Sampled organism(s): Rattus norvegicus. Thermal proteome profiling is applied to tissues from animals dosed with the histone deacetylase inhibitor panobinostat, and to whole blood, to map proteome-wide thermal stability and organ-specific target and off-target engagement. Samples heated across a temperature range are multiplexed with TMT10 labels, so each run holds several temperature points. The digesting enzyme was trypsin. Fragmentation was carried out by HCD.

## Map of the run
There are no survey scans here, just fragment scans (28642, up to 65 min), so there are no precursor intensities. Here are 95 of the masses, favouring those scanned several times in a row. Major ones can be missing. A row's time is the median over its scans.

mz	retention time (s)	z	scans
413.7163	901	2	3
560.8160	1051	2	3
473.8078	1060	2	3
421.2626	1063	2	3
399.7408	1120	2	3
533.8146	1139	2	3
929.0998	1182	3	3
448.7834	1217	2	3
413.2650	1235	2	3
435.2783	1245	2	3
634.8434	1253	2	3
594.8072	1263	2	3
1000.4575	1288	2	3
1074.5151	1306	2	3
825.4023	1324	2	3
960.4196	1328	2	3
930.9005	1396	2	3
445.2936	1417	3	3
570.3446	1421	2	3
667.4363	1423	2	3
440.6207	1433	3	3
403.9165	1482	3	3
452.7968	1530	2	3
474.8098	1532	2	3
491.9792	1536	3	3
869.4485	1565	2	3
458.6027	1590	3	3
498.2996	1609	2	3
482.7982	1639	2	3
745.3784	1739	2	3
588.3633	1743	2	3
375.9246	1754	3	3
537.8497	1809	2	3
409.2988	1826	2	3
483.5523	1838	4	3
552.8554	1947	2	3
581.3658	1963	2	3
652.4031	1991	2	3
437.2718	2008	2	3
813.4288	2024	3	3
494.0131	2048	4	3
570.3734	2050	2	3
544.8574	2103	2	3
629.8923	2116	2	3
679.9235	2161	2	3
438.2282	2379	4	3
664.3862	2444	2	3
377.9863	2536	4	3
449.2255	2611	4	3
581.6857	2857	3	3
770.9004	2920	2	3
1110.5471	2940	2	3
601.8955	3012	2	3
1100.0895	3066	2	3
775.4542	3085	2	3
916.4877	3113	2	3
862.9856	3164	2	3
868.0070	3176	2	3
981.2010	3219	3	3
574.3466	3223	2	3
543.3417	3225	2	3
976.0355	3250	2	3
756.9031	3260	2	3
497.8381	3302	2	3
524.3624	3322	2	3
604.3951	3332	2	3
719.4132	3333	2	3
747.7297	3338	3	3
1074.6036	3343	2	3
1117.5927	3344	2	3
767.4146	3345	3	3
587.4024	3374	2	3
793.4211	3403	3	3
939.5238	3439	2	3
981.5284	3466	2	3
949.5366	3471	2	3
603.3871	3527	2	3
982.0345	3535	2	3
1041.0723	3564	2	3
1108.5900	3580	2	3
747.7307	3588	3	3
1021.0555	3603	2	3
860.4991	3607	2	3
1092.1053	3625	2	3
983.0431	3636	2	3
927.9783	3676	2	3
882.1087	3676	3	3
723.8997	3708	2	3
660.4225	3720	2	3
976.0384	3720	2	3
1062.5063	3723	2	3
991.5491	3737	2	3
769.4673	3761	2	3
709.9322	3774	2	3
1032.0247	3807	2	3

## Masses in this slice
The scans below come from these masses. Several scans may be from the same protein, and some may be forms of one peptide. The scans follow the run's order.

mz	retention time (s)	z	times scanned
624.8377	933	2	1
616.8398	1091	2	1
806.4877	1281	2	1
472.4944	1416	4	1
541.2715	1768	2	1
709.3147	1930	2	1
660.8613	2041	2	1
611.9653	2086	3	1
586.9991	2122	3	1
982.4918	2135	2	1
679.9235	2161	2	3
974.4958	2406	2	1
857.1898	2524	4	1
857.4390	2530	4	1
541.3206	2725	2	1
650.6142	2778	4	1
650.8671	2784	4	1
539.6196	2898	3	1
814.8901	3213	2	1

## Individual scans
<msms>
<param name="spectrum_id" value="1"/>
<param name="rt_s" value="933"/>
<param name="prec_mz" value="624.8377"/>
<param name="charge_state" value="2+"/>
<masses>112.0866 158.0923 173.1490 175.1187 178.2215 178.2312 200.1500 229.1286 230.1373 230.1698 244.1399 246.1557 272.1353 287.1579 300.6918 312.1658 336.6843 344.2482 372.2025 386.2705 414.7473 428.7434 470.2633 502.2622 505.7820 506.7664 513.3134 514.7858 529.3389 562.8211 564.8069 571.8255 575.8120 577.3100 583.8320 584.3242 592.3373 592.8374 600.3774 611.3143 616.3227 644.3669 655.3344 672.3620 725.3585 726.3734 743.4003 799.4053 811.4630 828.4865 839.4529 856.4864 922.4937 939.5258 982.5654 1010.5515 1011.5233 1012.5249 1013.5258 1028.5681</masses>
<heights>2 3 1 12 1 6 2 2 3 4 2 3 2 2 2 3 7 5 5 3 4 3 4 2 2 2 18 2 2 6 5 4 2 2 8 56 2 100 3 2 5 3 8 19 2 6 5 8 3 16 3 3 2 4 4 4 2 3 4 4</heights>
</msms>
Annotated peaks: 175.1187 (y1 +R) | 246.1557 (y2 +A) | 577.3100 (y5 +AIM(ox)) | 386.2705 (b1 +(tmt)-R) | 672.3620 (b4 +GND) | 336.6843 (b4++) | 743.4003 (b5 +A) | 372.2025 (b5++) | 856.4864 (b6 +I) | 428.7434 (b6++) | 502.2622 (b7++ +M(ox)) | 158.0923 (y1-NH3) | 229.1286 (y2-NH3) | 513.3134 (y5-CH4SO) | 799.4053 (y8-CH4SO) | 655.3344 (b4-NH3) | 726.3734 (b5-NH3) | 839.4529 (b6-NH3) | 1010.5515 (b8-CH4SO) | 529.3389 (a3) | 644.3669 (a4) | 828.4865 (a6) | 592.8374 (p-CH4SO++) | 616.3227 (p-NH3++) | 112.0866 (imm. R-NH3) | 230.1698 (cleaved tag)
Top hit: (tmt)-RGNDAIM(ox)AR (prob. 0.99)

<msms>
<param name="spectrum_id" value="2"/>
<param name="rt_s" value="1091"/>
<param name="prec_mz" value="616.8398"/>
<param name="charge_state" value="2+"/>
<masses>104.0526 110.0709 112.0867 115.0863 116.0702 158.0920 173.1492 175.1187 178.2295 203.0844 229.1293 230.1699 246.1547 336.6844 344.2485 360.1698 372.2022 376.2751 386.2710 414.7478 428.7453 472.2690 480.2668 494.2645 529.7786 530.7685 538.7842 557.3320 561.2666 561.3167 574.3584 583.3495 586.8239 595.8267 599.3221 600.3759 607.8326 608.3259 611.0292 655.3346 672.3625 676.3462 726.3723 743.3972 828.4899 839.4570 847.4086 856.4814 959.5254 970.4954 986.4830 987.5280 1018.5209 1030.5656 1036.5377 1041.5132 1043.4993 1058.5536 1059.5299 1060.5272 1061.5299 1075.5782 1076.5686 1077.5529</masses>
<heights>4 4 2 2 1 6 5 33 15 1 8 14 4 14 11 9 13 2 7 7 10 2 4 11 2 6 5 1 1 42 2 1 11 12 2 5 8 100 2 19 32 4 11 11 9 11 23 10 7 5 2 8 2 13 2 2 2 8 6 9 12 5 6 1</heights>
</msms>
Relative to scan 1, the neutral mass is about 16.00 Da lighter. Shared peaks include scan 1's b4, b4++, b5, b5++, b6, b6++, y1 and y2. Shifted by that mass, divided by the ion's charge: that scan's b7++ to 494.2645, y5 to 561.3167.
Annotated peaks: 175.1187 (y1 +R) | 246.1547 (y2 +A) | 561.3167 (y5 +AIM) | 676.3462 (y6 +D) | 847.4086 (y8 +GN) | 386.2710 (b1 +(tmt)-R) | 557.3320 (b3 +GN) | 672.3625 (b4 +D) | 336.6844 (b4++) | 743.3972 (b5 +A) | 372.2022 (b5++) | 856.4814 (b6 +I) | 428.7453 (b6++) | 987.5280 (b7 +M) | 494.2645 (b7++) | 1058.5536 (b8 +A) | 529.7786 (b8++) | 158.0920 (y1-NH3) | 229.1293 (y2-NH3) | 360.1698 (y3-NH3) | 472.2690 (y4-H2O) | 655.3346 (b4-NH3) | 726.3723 (b5-NH3) | 839.4570 (b6-NH3) | 970.4954 (b7-NH3) | 828.4899 (a6) | 959.5254 (a7) | 1030.5656 (a8) | 607.8326 (p-H2O++) | 608.3259 (p-NH3++) | 203.0844 (int. MA) | 104.0526 (imm. M) | 112.0867 (imm. R-NH3) | 230.1699 (cleaved tag)
Top hit: (tmt)-RGNDAIMAR (prob. 0.99)

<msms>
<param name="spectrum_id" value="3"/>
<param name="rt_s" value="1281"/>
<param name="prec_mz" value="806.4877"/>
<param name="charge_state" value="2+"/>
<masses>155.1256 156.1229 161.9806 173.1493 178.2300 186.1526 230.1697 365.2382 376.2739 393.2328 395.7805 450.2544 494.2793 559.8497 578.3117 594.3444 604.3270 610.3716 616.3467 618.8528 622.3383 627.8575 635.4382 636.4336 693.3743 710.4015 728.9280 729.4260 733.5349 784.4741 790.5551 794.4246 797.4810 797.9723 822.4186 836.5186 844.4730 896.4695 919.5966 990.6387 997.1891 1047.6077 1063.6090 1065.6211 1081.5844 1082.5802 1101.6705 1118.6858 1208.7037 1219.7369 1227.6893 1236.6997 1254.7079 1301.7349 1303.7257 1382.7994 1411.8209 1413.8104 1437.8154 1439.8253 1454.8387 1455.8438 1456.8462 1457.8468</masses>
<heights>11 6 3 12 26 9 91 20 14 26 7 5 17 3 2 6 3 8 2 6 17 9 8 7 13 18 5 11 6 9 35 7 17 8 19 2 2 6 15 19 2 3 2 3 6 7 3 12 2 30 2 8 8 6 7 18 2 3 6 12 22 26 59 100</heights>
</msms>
Annotated peaks: 376.2739 (y1 +K(tmt)) | 733.5349 (y2 +K(tmt)) | 790.5551 (y3 +G) | 919.5966 (y4 +E) | 990.6387 (y5 +A) | 1118.6858 (y6 +Q) | 559.8497 (y6++) | 1219.7369 (y7 +T) | 610.3716 (y7++) | 393.2328 (b1 +(tmt)-Y) | 494.2793 (b2 +T) | 622.3383 (b3 +Q) | 693.3743 (b4 +A) | 822.4186 (b5 +E) | 1236.6997 (b7 +GK(tmt)) | 618.8528 (b7++) | 1101.6705 (y6-NH3) | 604.3270 (b3-H2O) | 365.2382 (a1) | 594.3444 (a3) | 794.4246 (a5) | 1208.7037 (a7) | 797.4810 (p-H2O++) | 797.9723 (p-NH3++) | 230.1697 (cleaved tag)
Top hit: (tmt)-YTQAEGK(tmt)K(tmt) (prob. 0.99)

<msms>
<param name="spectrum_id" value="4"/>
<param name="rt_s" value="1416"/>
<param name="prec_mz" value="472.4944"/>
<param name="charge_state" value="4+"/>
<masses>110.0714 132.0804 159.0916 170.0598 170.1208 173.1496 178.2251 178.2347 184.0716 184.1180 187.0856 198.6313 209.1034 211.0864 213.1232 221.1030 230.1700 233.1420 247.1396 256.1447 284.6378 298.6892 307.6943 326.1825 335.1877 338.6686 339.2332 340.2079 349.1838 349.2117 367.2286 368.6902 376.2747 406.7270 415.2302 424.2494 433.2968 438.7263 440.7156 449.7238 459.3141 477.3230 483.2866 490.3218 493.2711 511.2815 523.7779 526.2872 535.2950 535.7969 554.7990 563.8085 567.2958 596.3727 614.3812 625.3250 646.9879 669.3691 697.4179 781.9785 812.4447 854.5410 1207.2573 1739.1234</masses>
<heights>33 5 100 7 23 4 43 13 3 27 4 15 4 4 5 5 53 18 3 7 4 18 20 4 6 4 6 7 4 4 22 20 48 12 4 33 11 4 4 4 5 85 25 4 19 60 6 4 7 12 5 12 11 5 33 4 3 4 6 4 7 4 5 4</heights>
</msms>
Annotated peaks: 376.2747 (y1 +K(tmt)) | 477.3230 (y2 +T) | 614.3812 (y3 +H) | 307.6943 (y3++) | 438.7263 (y5++ +DM(ox)) | 523.7779 (y7++ +GL) | 567.2958 (y8++ +S) | 367.2286 (b1 +(tmt)-H) | 184.1180 (b1++) | 424.2494 (b2 +G) | 511.2815 (b3 +S) | 256.1447 (b3++) | 349.1838 (b4++ +W) | 449.7238 (b7++ +GSG) | 459.3141 (y2-H2O) | 596.3727 (y3-H2O) | 298.6892 (y3-H2O++) | 697.4179 (y4-CH4SO) | 812.4447 (y5-CH4SO) | 406.7270 (y5-CH4SO++) | 535.2950 (y8-CH4SO++) | 493.2711 (b3-H2O) | 247.1396 (b3-H2O++) | 368.6902 (b5-H2O++) | 440.7156 (b7-H2O++) | 339.2332 (a1) | 483.2866 (a3) | 110.0714 (imm. H) | 159.0916 (imm. W) | 230.1700 (cleaved tag)
Top hit: (tmt)-HGSWGSGLDM(ox)HTK(tmt) (prob. 0.99)

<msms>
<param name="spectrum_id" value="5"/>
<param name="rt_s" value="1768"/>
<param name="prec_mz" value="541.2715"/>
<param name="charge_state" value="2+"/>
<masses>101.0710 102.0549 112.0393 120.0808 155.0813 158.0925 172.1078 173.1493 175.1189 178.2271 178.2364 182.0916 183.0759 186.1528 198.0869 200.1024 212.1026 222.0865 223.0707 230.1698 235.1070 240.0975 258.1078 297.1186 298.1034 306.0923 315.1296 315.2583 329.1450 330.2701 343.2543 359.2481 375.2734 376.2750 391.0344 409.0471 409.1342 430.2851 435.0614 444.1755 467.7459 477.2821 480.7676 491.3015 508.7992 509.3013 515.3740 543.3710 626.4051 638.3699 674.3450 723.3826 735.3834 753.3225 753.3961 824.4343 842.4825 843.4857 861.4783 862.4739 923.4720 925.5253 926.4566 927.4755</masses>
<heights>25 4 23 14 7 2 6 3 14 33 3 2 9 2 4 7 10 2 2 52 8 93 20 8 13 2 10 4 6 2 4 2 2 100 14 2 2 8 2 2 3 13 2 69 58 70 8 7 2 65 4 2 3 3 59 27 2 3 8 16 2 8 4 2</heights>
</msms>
Annotated peaks: 376.2750 (y1 +K(tmt)) | 491.3015 (y2 +D) | 638.3699 (y3 +F) | 753.3961 (y4 +D) | 824.4343 (y5 +A) | 258.1078 (b2 +(ac)-SQ) | 329.1450 (b3 +A) | 444.1755 (b4 +D) | 359.2481 (y1-NH3) | 735.3834 (y4-H2O) | 467.7459 (y6-H2O++) | 240.0975 (b2-H2O) | 102.0549 (a1) | 172.1078 (int. QA-CO) | 200.1024 (int. QA) | 315.1296 (int. QAD) | 101.0710 (imm. Q) | 120.0808 (imm. F) | 230.1698 (cleaved tag)
Top hit: (ac)-SQADFDK(tmt) (prob. 0.99)

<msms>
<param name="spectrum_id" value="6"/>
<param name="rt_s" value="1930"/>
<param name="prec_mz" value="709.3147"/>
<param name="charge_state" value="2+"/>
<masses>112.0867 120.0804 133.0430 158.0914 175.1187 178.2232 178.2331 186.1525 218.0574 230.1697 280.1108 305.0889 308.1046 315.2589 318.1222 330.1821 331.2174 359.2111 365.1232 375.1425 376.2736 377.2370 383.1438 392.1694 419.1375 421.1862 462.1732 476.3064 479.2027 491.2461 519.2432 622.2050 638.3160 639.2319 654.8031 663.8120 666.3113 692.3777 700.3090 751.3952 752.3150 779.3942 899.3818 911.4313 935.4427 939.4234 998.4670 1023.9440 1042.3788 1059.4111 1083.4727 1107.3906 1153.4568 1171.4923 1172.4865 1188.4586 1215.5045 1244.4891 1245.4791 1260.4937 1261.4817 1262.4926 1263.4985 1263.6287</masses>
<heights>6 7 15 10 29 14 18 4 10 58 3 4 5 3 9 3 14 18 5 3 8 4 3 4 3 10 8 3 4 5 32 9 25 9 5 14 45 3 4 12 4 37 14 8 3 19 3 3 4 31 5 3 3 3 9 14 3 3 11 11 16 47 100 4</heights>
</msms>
Annotated peaks: 175.1187 (y1 +R) | 392.1694 (y3 +GC(cam)) | 479.2027 (y4 +S) | 639.2319 (y5 +C(cam)) | 752.3150 (y6 +L) | 899.3818 (y7 +F) | 1059.4111 (y8 +C(cam)) | 359.2111 (b1 +(tmt)-E) | 519.2432 (b2 +C(cam)) | 666.3113 (b3 +F) | 779.3942 (b4 +L) | 939.4234 (b5 +C(cam)) | 1083.4727 (b7 +SG) | 158.0914 (y1-NH3) | 318.1222 (y2-NH3) | 375.1425 (y3-NH3) | 462.1732 (y4-NH3) | 622.2050 (y5-NH3) | 1042.3788 (y8-NH3) | 331.2174 (a1) | 491.2461 (a2) | 638.3160 (a3) | 751.3952 (a4) | 911.4313 (a5) | 700.3090 (p-H2O++) | 218.0574 (int. GC(cam)) | 280.1108 (int. C(cam)F-CO) | 305.0889 (int. C(cam)SG) | 308.1046 (int. C(cam)F) | 421.1862 (int. C(cam)FL) | 112.0867 (imm. R-NH3) | 120.0804 (imm. F) | 133.0430 (imm. C(cam)) | 230.1697 (cleaved tag)
Top hit: (tmt)-EC(cam)FLC(cam)SGC(cam)R (prob. 0.99)

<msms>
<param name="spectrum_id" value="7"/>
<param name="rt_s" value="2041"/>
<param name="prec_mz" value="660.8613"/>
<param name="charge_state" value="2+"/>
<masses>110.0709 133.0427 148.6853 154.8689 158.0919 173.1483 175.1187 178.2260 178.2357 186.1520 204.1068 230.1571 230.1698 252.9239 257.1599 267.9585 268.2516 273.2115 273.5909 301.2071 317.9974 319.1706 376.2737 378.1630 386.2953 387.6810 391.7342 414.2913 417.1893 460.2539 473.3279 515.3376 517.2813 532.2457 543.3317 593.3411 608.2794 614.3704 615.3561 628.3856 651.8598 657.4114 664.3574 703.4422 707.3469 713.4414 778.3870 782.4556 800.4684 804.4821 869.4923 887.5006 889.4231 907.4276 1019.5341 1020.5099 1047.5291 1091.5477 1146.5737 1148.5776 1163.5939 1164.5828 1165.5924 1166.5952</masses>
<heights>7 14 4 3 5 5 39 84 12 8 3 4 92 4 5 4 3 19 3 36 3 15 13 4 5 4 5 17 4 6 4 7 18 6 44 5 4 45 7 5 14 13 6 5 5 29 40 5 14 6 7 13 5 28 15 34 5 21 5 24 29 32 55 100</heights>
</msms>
Annotated peaks: 175.1187 (y1 +R) | 608.2794 (y5) | 707.3469 (y6 +V) | 778.3870 (y7 +A) | 907.4276 (y8 +E) | 1020.5099 (y9 +L) | 301.2071 (b1 +(tmt)-A) | 414.2913 (b2 +L) | 543.3317 (b3 +E) | 614.3704 (b4 +A) | 713.4414 (b5 +V) | 800.4684 (b6 +S) | 887.5006 (b7 +S) | 1047.5291 (b8 +C(cam)) | 158.0919 (y1-NH3) | 257.1599 (y2-NH3) | 417.1893 (y3-NH3) | 889.4231 (y8-H2O) | 782.4556 (b6-H2O) | 869.4923 (b7-H2O) | 273.2115 (a1) | 386.2953 (a2) | 515.3376 (a3) | 1019.5341 (a8) | 651.8598 (p-H2O++) | 133.0427 (imm. C(cam)) | 230.1698 (cleaved tag)
Top hit: (tmt)-ALEAVSSC(cam)VR (prob. 0.99)

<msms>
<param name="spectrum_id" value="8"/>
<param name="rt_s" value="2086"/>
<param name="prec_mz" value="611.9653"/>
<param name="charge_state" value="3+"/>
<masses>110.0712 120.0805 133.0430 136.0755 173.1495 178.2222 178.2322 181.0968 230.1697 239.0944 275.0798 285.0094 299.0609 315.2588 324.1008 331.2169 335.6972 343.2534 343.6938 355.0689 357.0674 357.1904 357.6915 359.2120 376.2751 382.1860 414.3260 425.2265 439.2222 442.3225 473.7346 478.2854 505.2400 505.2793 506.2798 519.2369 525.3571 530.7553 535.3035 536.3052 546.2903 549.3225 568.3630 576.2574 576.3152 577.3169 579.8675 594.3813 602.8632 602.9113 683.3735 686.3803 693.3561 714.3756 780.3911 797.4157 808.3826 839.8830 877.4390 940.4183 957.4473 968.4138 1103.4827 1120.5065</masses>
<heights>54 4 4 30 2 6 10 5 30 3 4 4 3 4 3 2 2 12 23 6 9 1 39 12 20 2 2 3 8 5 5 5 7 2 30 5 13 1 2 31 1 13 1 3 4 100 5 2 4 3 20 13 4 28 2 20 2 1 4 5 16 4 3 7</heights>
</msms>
Annotated peaks: 376.2751 (y1 +K(tmt)) | 536.3052 (y2 +C(cam)) | 683.3735 (y3 +F) | 797.4157 (y4 +N) | 957.4473 (y5 +C(cam)) | 1120.5065 (y6 +Y) | 359.2120 (b1 +(tmt)-E) | 506.2798 (b2 +F) | 577.3169 (b3 +A) | 714.3756 (b4 +H) | 357.6915 (b4++) | 877.4390 (b5 +Y) | 439.2222 (b5++) | 519.2369 (b6++ +C(cam)) | 576.2574 (b7++ +N) | 780.3911 (y4-NH3) | 940.4183 (y5-NH3) | 1103.4827 (y6-NH3) | 331.2169 (a1) | 478.2854 (a2) | 549.3225 (a3) | 686.3803 (a4) | 275.0798 (int. C(cam)N) | 324.1008 (int. YC(cam)) | 110.0712 (imm. H) | 120.0805 (imm. F) | 133.0430 (imm. C(cam)) | 136.0755 (imm. Y) | 230.1697 (cleaved tag)
Top hit: (tmt)-EFAHYC(cam)NFC(cam)K(tmt) (prob. 0.99)

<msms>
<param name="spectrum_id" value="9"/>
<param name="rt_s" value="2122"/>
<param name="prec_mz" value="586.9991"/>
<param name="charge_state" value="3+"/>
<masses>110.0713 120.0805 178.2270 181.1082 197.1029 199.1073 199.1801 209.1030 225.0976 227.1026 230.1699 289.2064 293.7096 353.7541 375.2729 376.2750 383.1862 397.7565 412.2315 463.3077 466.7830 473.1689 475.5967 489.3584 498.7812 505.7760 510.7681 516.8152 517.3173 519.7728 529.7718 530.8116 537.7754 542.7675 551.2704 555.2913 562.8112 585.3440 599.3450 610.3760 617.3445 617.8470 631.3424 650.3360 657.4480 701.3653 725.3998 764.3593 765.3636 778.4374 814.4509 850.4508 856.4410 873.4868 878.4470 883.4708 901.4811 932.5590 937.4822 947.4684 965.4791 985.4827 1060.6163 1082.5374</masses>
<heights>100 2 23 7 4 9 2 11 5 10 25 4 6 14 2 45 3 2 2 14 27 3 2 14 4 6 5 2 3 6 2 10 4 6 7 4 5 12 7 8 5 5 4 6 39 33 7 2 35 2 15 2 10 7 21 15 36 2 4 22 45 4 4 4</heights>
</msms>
Annotated peaks: 376.2750 (y1 +K(tmt)) | 489.3584 (y2 +L) | 293.7096 (y3++ +P) | 657.4480 (y4 +A) | 397.7565 (y5++ +H) | 551.2704 (b3 +(tmt)-SM(ox)S) | 650.3360 (b4 +V) | 765.3636 (b5 +D) | 878.4470 (b6 +L) | 965.4791 (b7 +S) | 701.3653 (b5-CH4SO) | 814.4509 (b6-CH4SO) | 901.4811 (b7-CH4SO) | 947.4684 (b7-H2O) | 542.7675 (b8-H2O++) | 289.2064 (a1) | 850.4508 (a6) | 937.4822 (a7) | 181.1082 (int. HA-CO) | 197.1029 (int. SH-CO) | 209.1030 (int. HA) | 225.0976 (int. SH) | 110.0713 (imm. H) | 230.1699 (cleaved tag)
Top hit: (tmt)-SM(ox)SVDLSHAPLK(tmt) (prob. 0.99)

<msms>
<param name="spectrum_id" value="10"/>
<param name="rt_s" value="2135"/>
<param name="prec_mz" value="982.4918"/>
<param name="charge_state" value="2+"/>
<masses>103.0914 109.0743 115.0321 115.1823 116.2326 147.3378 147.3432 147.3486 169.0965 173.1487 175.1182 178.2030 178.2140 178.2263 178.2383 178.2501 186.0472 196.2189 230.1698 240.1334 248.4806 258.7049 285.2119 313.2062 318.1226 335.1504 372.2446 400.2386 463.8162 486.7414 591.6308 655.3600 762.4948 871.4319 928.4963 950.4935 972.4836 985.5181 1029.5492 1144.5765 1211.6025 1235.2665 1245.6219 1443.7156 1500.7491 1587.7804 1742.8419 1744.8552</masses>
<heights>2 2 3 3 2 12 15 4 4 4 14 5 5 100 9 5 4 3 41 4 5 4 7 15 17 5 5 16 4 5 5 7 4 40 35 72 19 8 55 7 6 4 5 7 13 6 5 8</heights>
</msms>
Annotated peaks: 175.1182 (y1 +R) | 335.1504 (y2 +C(cam)) | 928.4963 (y8) | 1029.5492 (y9 +T) | 1144.5765 (y10 +D) | 1245.6219 (y11 +T) | 1443.7156 (y13 +PT) | 1500.7491 (y14 +G) | 1587.7804 (y15 +S) | 318.1226 (y2-NH3) | 400.2386 (b2-CH4SO) | 655.3600 (b5-CH4SO) | 871.4319 (b7-CH4SO) | 972.4836 (b8-CH4SO) | 1211.6025 (b11-CH4SO) | 950.4935 (p-CH4SO++) | 240.1334 (int. PAA) | 230.1698 (cleaved tag)
Top hit: (tmt)-M(ox)SGPTTDTPAAIQIC(cam)R (prob. 0.99)

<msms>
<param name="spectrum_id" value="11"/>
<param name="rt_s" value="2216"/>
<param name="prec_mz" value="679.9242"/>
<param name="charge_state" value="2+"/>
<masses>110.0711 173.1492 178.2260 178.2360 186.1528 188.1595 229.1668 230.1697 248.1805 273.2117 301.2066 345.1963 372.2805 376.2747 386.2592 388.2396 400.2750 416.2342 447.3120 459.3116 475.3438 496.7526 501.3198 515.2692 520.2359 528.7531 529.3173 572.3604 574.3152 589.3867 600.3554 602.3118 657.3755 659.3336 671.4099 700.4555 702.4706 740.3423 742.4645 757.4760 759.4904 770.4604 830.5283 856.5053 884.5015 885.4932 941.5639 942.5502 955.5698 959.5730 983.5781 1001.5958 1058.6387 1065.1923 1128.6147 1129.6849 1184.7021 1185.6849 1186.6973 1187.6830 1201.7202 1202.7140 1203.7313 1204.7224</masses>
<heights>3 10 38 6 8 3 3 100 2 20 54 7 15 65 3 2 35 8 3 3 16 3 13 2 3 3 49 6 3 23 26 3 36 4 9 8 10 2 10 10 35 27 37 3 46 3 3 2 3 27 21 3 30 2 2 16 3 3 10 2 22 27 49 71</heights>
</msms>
Annotated peaks: 376.2747 (y1 +K(tmt)) | 475.3438 (y2 +V) | 589.3867 (y3 +N) | 702.4706 (y4 +L) | 759.4904 (y5 +G) | 830.5283 (y6 +A) | 959.5730 (y7 +E) | 1058.6387 (y8 +V) | 301.2066 (b1 +(tmt)-A) | 400.2750 (b2 +V) | 529.3173 (b3 +E) | 600.3554 (b4 +A) | 657.3755 (b5 +G) | 770.4604 (b6 +L) | 884.5015 (b7 +N) | 983.5781 (b8 +V) | 572.3604 (y3-NH3) | 742.4645 (y5-NH3) | 941.5639 (y7-H2O) | 942.5502 (y7-NH3) | 273.2117 (a1) | 372.2805 (a2) | 501.3198 (a3) | 856.5053 (a7) | 955.5698 (a8) | 671.4099 (p-NH3++) | 230.1697 (cleaved tag)
Top hit: (tmt)-AVEAGLNVK(tmt) (prob. 0.99)

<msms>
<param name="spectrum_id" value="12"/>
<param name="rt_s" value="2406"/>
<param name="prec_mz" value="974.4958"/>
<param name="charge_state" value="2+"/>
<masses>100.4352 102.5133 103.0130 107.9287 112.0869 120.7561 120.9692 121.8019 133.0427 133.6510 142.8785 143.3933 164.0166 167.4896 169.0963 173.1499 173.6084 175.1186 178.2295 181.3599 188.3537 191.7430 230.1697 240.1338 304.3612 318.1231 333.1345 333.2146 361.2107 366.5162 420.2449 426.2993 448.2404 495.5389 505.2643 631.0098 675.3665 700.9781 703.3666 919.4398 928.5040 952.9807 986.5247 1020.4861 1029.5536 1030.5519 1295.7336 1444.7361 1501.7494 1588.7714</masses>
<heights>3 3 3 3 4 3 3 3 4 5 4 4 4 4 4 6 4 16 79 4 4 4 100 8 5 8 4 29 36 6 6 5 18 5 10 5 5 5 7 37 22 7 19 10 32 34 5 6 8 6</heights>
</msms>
Relative to scan 10, this peptide measures about 15.99 Da lighter. Recurring here: that scan's y1, y8 and y9.
Annotated peaks: 175.1186 (y1 +R) | 928.5040 (y8) | 1029.5536 (y9 +T) | 361.2107 (b1 +(tmt)-M) | 448.2404 (b2 +S) | 505.2643 (b3 +G) | 703.3666 (b5 +PT) | 919.4398 (b7 +TD) | 1020.4861 (b8 +T) | 318.1231 (y2-NH3) | 333.2146 (a1) | 420.2449 (a2) | 675.3665 (a5) | 240.1338 (int. PAA) | 112.0869 (imm. R-NH3) | 133.0427 (imm. C(cam)) | 230.1697 (cleaved tag) | 1030.5519 (y9 iso1)
Top hit: (tmt)-MSGPTTDTPAAIQIC(cam)R (prob. 0.90)

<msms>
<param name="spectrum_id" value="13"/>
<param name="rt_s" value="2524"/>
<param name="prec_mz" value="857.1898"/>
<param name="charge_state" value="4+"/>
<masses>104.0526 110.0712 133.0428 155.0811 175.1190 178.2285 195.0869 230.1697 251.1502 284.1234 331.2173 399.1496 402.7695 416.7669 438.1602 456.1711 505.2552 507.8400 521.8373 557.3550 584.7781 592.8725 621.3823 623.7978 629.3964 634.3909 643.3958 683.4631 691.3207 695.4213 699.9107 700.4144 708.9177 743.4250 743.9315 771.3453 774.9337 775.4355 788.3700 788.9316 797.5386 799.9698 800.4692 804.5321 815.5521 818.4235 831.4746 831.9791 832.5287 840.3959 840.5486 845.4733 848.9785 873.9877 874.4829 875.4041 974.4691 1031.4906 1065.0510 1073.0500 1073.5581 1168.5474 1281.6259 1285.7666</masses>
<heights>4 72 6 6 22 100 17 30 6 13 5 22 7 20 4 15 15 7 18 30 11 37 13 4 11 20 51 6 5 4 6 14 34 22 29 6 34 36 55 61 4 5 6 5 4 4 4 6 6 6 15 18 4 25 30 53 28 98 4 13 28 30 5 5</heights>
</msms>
Annotated peaks: 175.1190 (y1 +R) | 505.2552 (y4 +C(cam)AV) | 691.3207 (y6 +GE) | 788.3700 (y7 +P) | 875.4041 (y8 +S) | 974.4691 (y9 +V) | 1031.4906 (y10 +G) | 1168.5474 (y11 +H) | 584.7781 (y11++) | 1281.6259 (y12 +L) | 840.3959 (y16++) | 331.2173 (b1 +(tmt)-T) | 832.5287 (b4 +SGK(tmt)) | 416.7669 (b4++) | 521.8373 (b6++ +PI) | 557.3550 (b7++ +A) | 592.8725 (b8++ +A) | 643.3958 (b9++ +T) | 708.9177 (b10++ +M) | 788.9316 (b11++ +C(cam)) | 845.4733 (b12++ +I) | 873.9877 (b13++ +G) | 1073.0500 (b17++) | 771.3453 (y7-NH3) | 634.3909 (b9-H2O++) | 699.9107 (b10-H2O++) | 804.5321 (a4) | 155.0811 (int. GP) | 195.0869 (int. HG) | 251.1502 (int. LH) | 284.1234 (int. GPE) | 399.1496 (int. PEGD) | 104.0526 (imm. M) | 110.0712 (imm. H) | 133.0428 (imm. C(cam)) | 230.1697 (cleaved tag) | 874.4829 (b13++ iso1) | 1073.5581 (b17++ iso1)
Top hit: (tmt)-TSGK(tmt)PIAATMC(cam)IGPEGDLHGVSPGEC(cam)AVR (prob. 0.99)

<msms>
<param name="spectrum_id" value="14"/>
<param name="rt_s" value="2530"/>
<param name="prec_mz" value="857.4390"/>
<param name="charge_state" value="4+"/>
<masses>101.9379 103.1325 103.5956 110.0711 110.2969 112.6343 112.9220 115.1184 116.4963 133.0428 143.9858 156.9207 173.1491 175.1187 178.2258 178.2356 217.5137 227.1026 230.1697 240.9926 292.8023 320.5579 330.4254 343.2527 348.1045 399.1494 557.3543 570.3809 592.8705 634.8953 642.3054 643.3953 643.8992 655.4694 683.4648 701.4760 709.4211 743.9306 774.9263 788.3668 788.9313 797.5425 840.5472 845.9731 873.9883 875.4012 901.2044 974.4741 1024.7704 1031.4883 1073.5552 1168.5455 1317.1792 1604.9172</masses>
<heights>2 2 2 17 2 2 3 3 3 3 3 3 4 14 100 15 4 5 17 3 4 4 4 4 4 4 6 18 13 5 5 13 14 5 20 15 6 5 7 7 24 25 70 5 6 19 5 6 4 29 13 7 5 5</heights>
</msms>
Annotated peaks: 175.1187 (y1 +R) | 788.3668 (y7) | 875.4012 (y8 +S) | 974.4741 (y9 +V) | 1031.4883 (y10 +G) | 1168.5455 (y11 +H) | 557.3543 (b7++) | 592.8705 (b8++ +A) | 643.3953 (b9++ +T) | 788.9313 (b11++ +MC(cam)) | 873.9883 (b13++ +IG) | 399.1494 (int. PEGD) | 110.0711 (imm. H) | 133.0428 (imm. C(cam)) | 230.1697 (cleaved tag) | 643.8992 (b9++ iso1)
Top hit: (tmt)-TSGK(tmt)PIAATMC(cam)IGPEGDLHGVSPGEC(cam)AVR picked at isotope +1 (prob. 0.90)

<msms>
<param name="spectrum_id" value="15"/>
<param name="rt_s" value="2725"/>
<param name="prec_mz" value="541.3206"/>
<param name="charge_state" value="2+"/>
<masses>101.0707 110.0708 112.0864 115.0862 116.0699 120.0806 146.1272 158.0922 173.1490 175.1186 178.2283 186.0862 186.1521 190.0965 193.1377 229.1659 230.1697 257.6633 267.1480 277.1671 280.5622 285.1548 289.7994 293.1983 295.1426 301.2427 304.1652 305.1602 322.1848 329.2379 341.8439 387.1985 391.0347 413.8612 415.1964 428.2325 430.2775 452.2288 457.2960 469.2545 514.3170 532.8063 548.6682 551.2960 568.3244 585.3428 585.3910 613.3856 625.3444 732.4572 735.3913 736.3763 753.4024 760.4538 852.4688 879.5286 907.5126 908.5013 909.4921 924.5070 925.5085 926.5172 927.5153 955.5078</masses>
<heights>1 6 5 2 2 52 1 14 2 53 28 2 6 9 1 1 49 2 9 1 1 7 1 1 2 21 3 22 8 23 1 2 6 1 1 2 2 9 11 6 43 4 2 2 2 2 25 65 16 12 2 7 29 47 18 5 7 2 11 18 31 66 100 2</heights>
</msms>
Annotated peaks: 175.1186 (y1 +R) | 322.1848 (y2 +F) | 469.2545 (y3 +F) | 568.3244 (y4 +V) | 625.3444 (y5 +G) | 753.4024 (y6 +Q) | 329.2379 (b1 +(tmt)-V) | 457.2960 (b2 +Q) | 514.3170 (b3 +G) | 613.3856 (b4 +V) | 760.4538 (b5 +F) | 158.0922 (y1-NH3) | 305.1602 (y2-NH3) | 452.2288 (y3-NH3) | 551.2960 (y4-NH3) | 736.3763 (y6-NH3) | 301.2427 (a1) | 585.3910 (a4) | 732.4572 (a5) | 532.8063 (p-NH3++) | 186.0862 (int. QG) | 267.1480 (int. FF-CO) | 285.1548 (int. QGV) | 295.1426 (int. FF) | 304.1652 (int. GVF) | 101.0707 (imm. Q) | 112.0864 (imm. R-NH3) | 120.0806 (imm. F) | 230.1697 (cleaved tag)
Top hit: (tmt)-VQGVFFR (prob. 0.99)

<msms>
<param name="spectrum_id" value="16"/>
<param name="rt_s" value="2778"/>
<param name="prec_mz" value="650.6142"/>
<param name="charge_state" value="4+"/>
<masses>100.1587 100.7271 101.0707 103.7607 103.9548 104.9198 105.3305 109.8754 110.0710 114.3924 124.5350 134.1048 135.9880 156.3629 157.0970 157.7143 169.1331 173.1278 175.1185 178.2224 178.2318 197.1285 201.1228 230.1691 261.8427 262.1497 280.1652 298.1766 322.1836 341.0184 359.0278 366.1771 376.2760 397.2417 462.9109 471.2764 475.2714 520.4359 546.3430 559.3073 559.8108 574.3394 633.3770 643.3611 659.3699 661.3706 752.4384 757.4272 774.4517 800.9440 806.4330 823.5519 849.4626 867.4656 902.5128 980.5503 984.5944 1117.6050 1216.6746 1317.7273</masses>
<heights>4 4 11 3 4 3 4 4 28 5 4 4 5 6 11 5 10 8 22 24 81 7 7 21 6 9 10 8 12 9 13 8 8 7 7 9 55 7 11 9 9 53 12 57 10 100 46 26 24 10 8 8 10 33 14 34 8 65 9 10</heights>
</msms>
Annotated peaks: 175.1185 (y1 +R) | 752.4384 (y6) | 867.4656 (y7 +D) | 980.5503 (y8 +I) | 1117.6050 (y9 +H) | 559.3073 (y9++) | 1216.6746 (y10 +V) | 1317.7273 (y11 +T) | 659.3699 (y11++) | 757.4272 (y13++ +PV) | 800.9440 (y14++ +S) | 849.4626 (y15++ +P) | 475.2714 (b3 +(tmt)-GST) | 574.3394 (b4 +V) | 661.3706 (b5 +S) | 774.4517 (b6 +L) | 902.5128 (b7 +Q) | 643.3611 (b5-H2O) | 546.3430 (a4) | 633.3770 (a5) | 169.1331 (int. PV-CO) | 173.1278 (int. TV-CO) | 197.1285 (int. PV) | 201.1228 (int. TV) | 280.1652 (int. PVT-H2O) | 298.1766 (int. PVT) | 366.1771 (int. HID) | 397.2417 (int. PVTV) | 101.0707 (imm. Q) | 110.0710 (imm. H) | 230.1691 (cleaved tag) | 559.8108 (y9++ iso1)
Top hit: (tmt)-GSTVSLQPSPVTVHIDHLVVER (prob. 0.99)

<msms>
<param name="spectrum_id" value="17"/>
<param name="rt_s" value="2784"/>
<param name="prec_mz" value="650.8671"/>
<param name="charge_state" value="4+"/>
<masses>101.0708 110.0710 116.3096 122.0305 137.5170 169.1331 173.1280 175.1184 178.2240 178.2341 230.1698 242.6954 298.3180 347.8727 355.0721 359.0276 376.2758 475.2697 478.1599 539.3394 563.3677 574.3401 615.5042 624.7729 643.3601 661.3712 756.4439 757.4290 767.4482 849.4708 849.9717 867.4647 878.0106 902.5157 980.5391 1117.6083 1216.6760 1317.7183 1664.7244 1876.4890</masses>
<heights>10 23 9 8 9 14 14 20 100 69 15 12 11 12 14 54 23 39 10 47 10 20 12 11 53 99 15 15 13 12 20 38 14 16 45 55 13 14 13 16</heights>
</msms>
Annotated peaks: 175.1184 (y1 +R) | 867.4647 (y7) | 980.5391 (y8 +I) | 1117.6083 (y9 +H) | 1216.6760 (y10 +V) | 1317.7183 (y11 +T) | 757.4290 (y13++ +PV) | 849.4708 (y15++ +PS) | 475.2697 (b3 +(tmt)-GST) | 574.3401 (b4 +V) | 661.3712 (b5 +S) | 902.5157 (b7 +LQ) | 643.3601 (b5-H2O) | 756.4439 (b6-H2O) | 101.0708 (imm. Q) | 110.0710 (imm. H) | 230.1698 (cleaved tag) | 849.9717 (y15++ iso1)
Top hit: (tmt)-GSTVSLQPSPVTVHIDHLVVER picked at isotope +1 (prob. 0.99)

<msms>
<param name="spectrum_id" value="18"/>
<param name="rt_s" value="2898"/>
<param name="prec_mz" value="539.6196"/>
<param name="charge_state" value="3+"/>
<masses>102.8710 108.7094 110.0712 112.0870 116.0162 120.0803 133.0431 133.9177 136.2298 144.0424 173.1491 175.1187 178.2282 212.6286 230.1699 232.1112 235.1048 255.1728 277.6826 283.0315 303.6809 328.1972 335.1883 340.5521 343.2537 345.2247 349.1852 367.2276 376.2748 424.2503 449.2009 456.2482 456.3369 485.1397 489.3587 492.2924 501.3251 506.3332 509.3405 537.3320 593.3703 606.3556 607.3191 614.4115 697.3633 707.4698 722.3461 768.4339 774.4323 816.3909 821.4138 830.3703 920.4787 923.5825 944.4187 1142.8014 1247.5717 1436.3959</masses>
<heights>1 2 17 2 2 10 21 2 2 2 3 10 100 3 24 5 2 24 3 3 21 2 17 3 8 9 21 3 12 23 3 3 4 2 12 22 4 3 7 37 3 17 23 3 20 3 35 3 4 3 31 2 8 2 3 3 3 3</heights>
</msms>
Annotated peaks: 175.1187 (y1 +R) | 345.2247 (y3 +LG) | 492.2924 (y4 +F) | 607.3191 (y5 +D) | 722.3461 (y6 +D) | 821.4138 (y7 +V) | 920.4787 (y8 +V) | 367.2276 (b1 +(tmt)-H) | 424.2503 (b2 +G) | 212.6286 (b2++) | 537.3320 (b3 +I) | 697.3633 (b4 +C(cam)) | 349.1852 (b4++) | 328.1972 (y3-NH3) | 509.3405 (a3) | 110.0712 (imm. H) | 112.0870 (imm. R-NH3) | 120.0803 (imm. F) | 133.0431 (imm. C(cam)) | 230.1699 (cleaved tag)
Top hit: (tmt)-HGIC(cam)VVDDFLGR (prob. 0.99)

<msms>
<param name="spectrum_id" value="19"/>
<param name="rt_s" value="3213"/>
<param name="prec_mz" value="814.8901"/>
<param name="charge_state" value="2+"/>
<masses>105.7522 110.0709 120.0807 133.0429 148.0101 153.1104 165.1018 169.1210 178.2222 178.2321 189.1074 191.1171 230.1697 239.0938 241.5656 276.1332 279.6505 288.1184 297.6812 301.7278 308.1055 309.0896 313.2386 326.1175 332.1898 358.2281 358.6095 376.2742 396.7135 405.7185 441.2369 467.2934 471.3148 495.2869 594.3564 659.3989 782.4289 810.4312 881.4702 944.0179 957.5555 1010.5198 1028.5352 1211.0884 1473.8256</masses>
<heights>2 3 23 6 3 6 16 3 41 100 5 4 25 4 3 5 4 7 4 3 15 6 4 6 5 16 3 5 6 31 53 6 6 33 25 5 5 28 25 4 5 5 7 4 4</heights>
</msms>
Annotated peaks: 326.1175 (y2 +C(cam)F) | 358.2281 (b1 +(tmt)-Q) | 495.2869 (b2 +H) | 594.3564 (b3 +V) | 810.4312 (b5 +SE) | 405.7185 (b5++) | 881.4702 (b6 +A) | 441.2369 (b6++) | 1028.5352 (b7 +F) | 308.1055 (y2-H2O) | 396.7135 (b5-H2O++) | 1010.5198 (b7-H2O) | 467.2934 (a2) | 276.1332 (int. FQ) | 288.1184 (int. SEA) | 110.0709 (imm. H) | 120.0807 (imm. F) | 133.0429 (imm. C(cam)) | 230.1697 (cleaved tag)
Top hit: (tmt)-QHVSEAFQFC(cam)F (prob. 0.99)

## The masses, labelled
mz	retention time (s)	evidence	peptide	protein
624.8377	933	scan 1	(tmt)-RGNDAIM(ox)AR	Aco1
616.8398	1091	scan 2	(tmt)-RGNDAIMAR	Aco1
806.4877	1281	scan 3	(tmt)-YTQAEGK(tmt)K(tmt)	Acyp1
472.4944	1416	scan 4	(tmt)-HGSWGSGLDM(ox)HTK(tmt)	Bhmt
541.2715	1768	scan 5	(ac)-SQADFDK(tmt)	Dbi
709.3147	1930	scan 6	(tmt)-EC(cam)FLC(cam)SGC(cam)R	Fhl5
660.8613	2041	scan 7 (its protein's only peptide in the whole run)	(tmt)-ALEAVSSC(cam)VR	Mars2 (rests on one peptide)
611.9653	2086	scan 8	(tmt)-EFAHYC(cam)NFC(cam)K(tmt)	Fhl5
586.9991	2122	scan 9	(tmt)-SM(ox)SVDLSHAPLK(tmt)	Bltp3b
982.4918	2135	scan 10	(tmt)-M(ox)SGPTTDTPAAIQIC(cam)R	Acot7 (or a close relative)
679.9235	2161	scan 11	(tmt)-AVEAGLNVK(tmt)	Aco1
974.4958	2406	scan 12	(tmt)-MSGPTTDTPAAIQIC(cam)R	Acot7 (or a close relative)
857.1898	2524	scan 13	(tmt)-TSGK(tmt)PIAATMC(cam)IGPEGDLHGVSPGEC(cam)AVR	Bhmt
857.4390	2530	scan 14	(tmt)-TSGK(tmt)PIAATMC(cam)IGPEGDLHGVSPGEC(cam)AVR picked at isotope +1	Bhmt
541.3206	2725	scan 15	(tmt)-VQGVFFR	Acyp1
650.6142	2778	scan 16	(tmt)-GSTVSLQPSPVTVHIDHLVVER	Bltp3b
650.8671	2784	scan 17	(tmt)-GSTVSLQPSPVTVHIDHLVVER picked at isotope +1	Bltp3b
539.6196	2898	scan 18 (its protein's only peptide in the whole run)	(tmt)-HGIC(cam)VVDDFLGR	Egln1 (rests on one peptide)
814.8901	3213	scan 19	(tmt)-QHVSEAFQFC(cam)F	Phgdh

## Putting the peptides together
- Scans 1, 2 and 11: 2 peptides of Cytoplasmic aconitate hydratase (Aco1, Q63270). These scans cover residues 456-464 and 713-721 of its 889 residues.
- Scans 3 and 15: 2 peptides of acylphosphatase (Acyp1, A0A0G2K899). These scans cover residues 133-139 and 141-148 of its 214 residues.
- Scans 4, 13 and 14: 2 peptides of Betaine--homocysteine S-methyltransferase 1 (Bhmt, O09171). These scans cover residues 176-204 and 328-340 of its 407 residues.
- Scans 6 and 8: 2 peptides of Four and a half LIM domains protein 5 (Fhl5, Q6AXT1). These scans cover residues 158-167 and 185-193 of its 284 residues.
- Scans 9, 16 and 17: 2 peptides of Similar to CG31653-PA, isoform CRA_a (Bltp3b, A6IFS5). These scans cover residues 932-943 and 1328-1349 of its 1467 residues.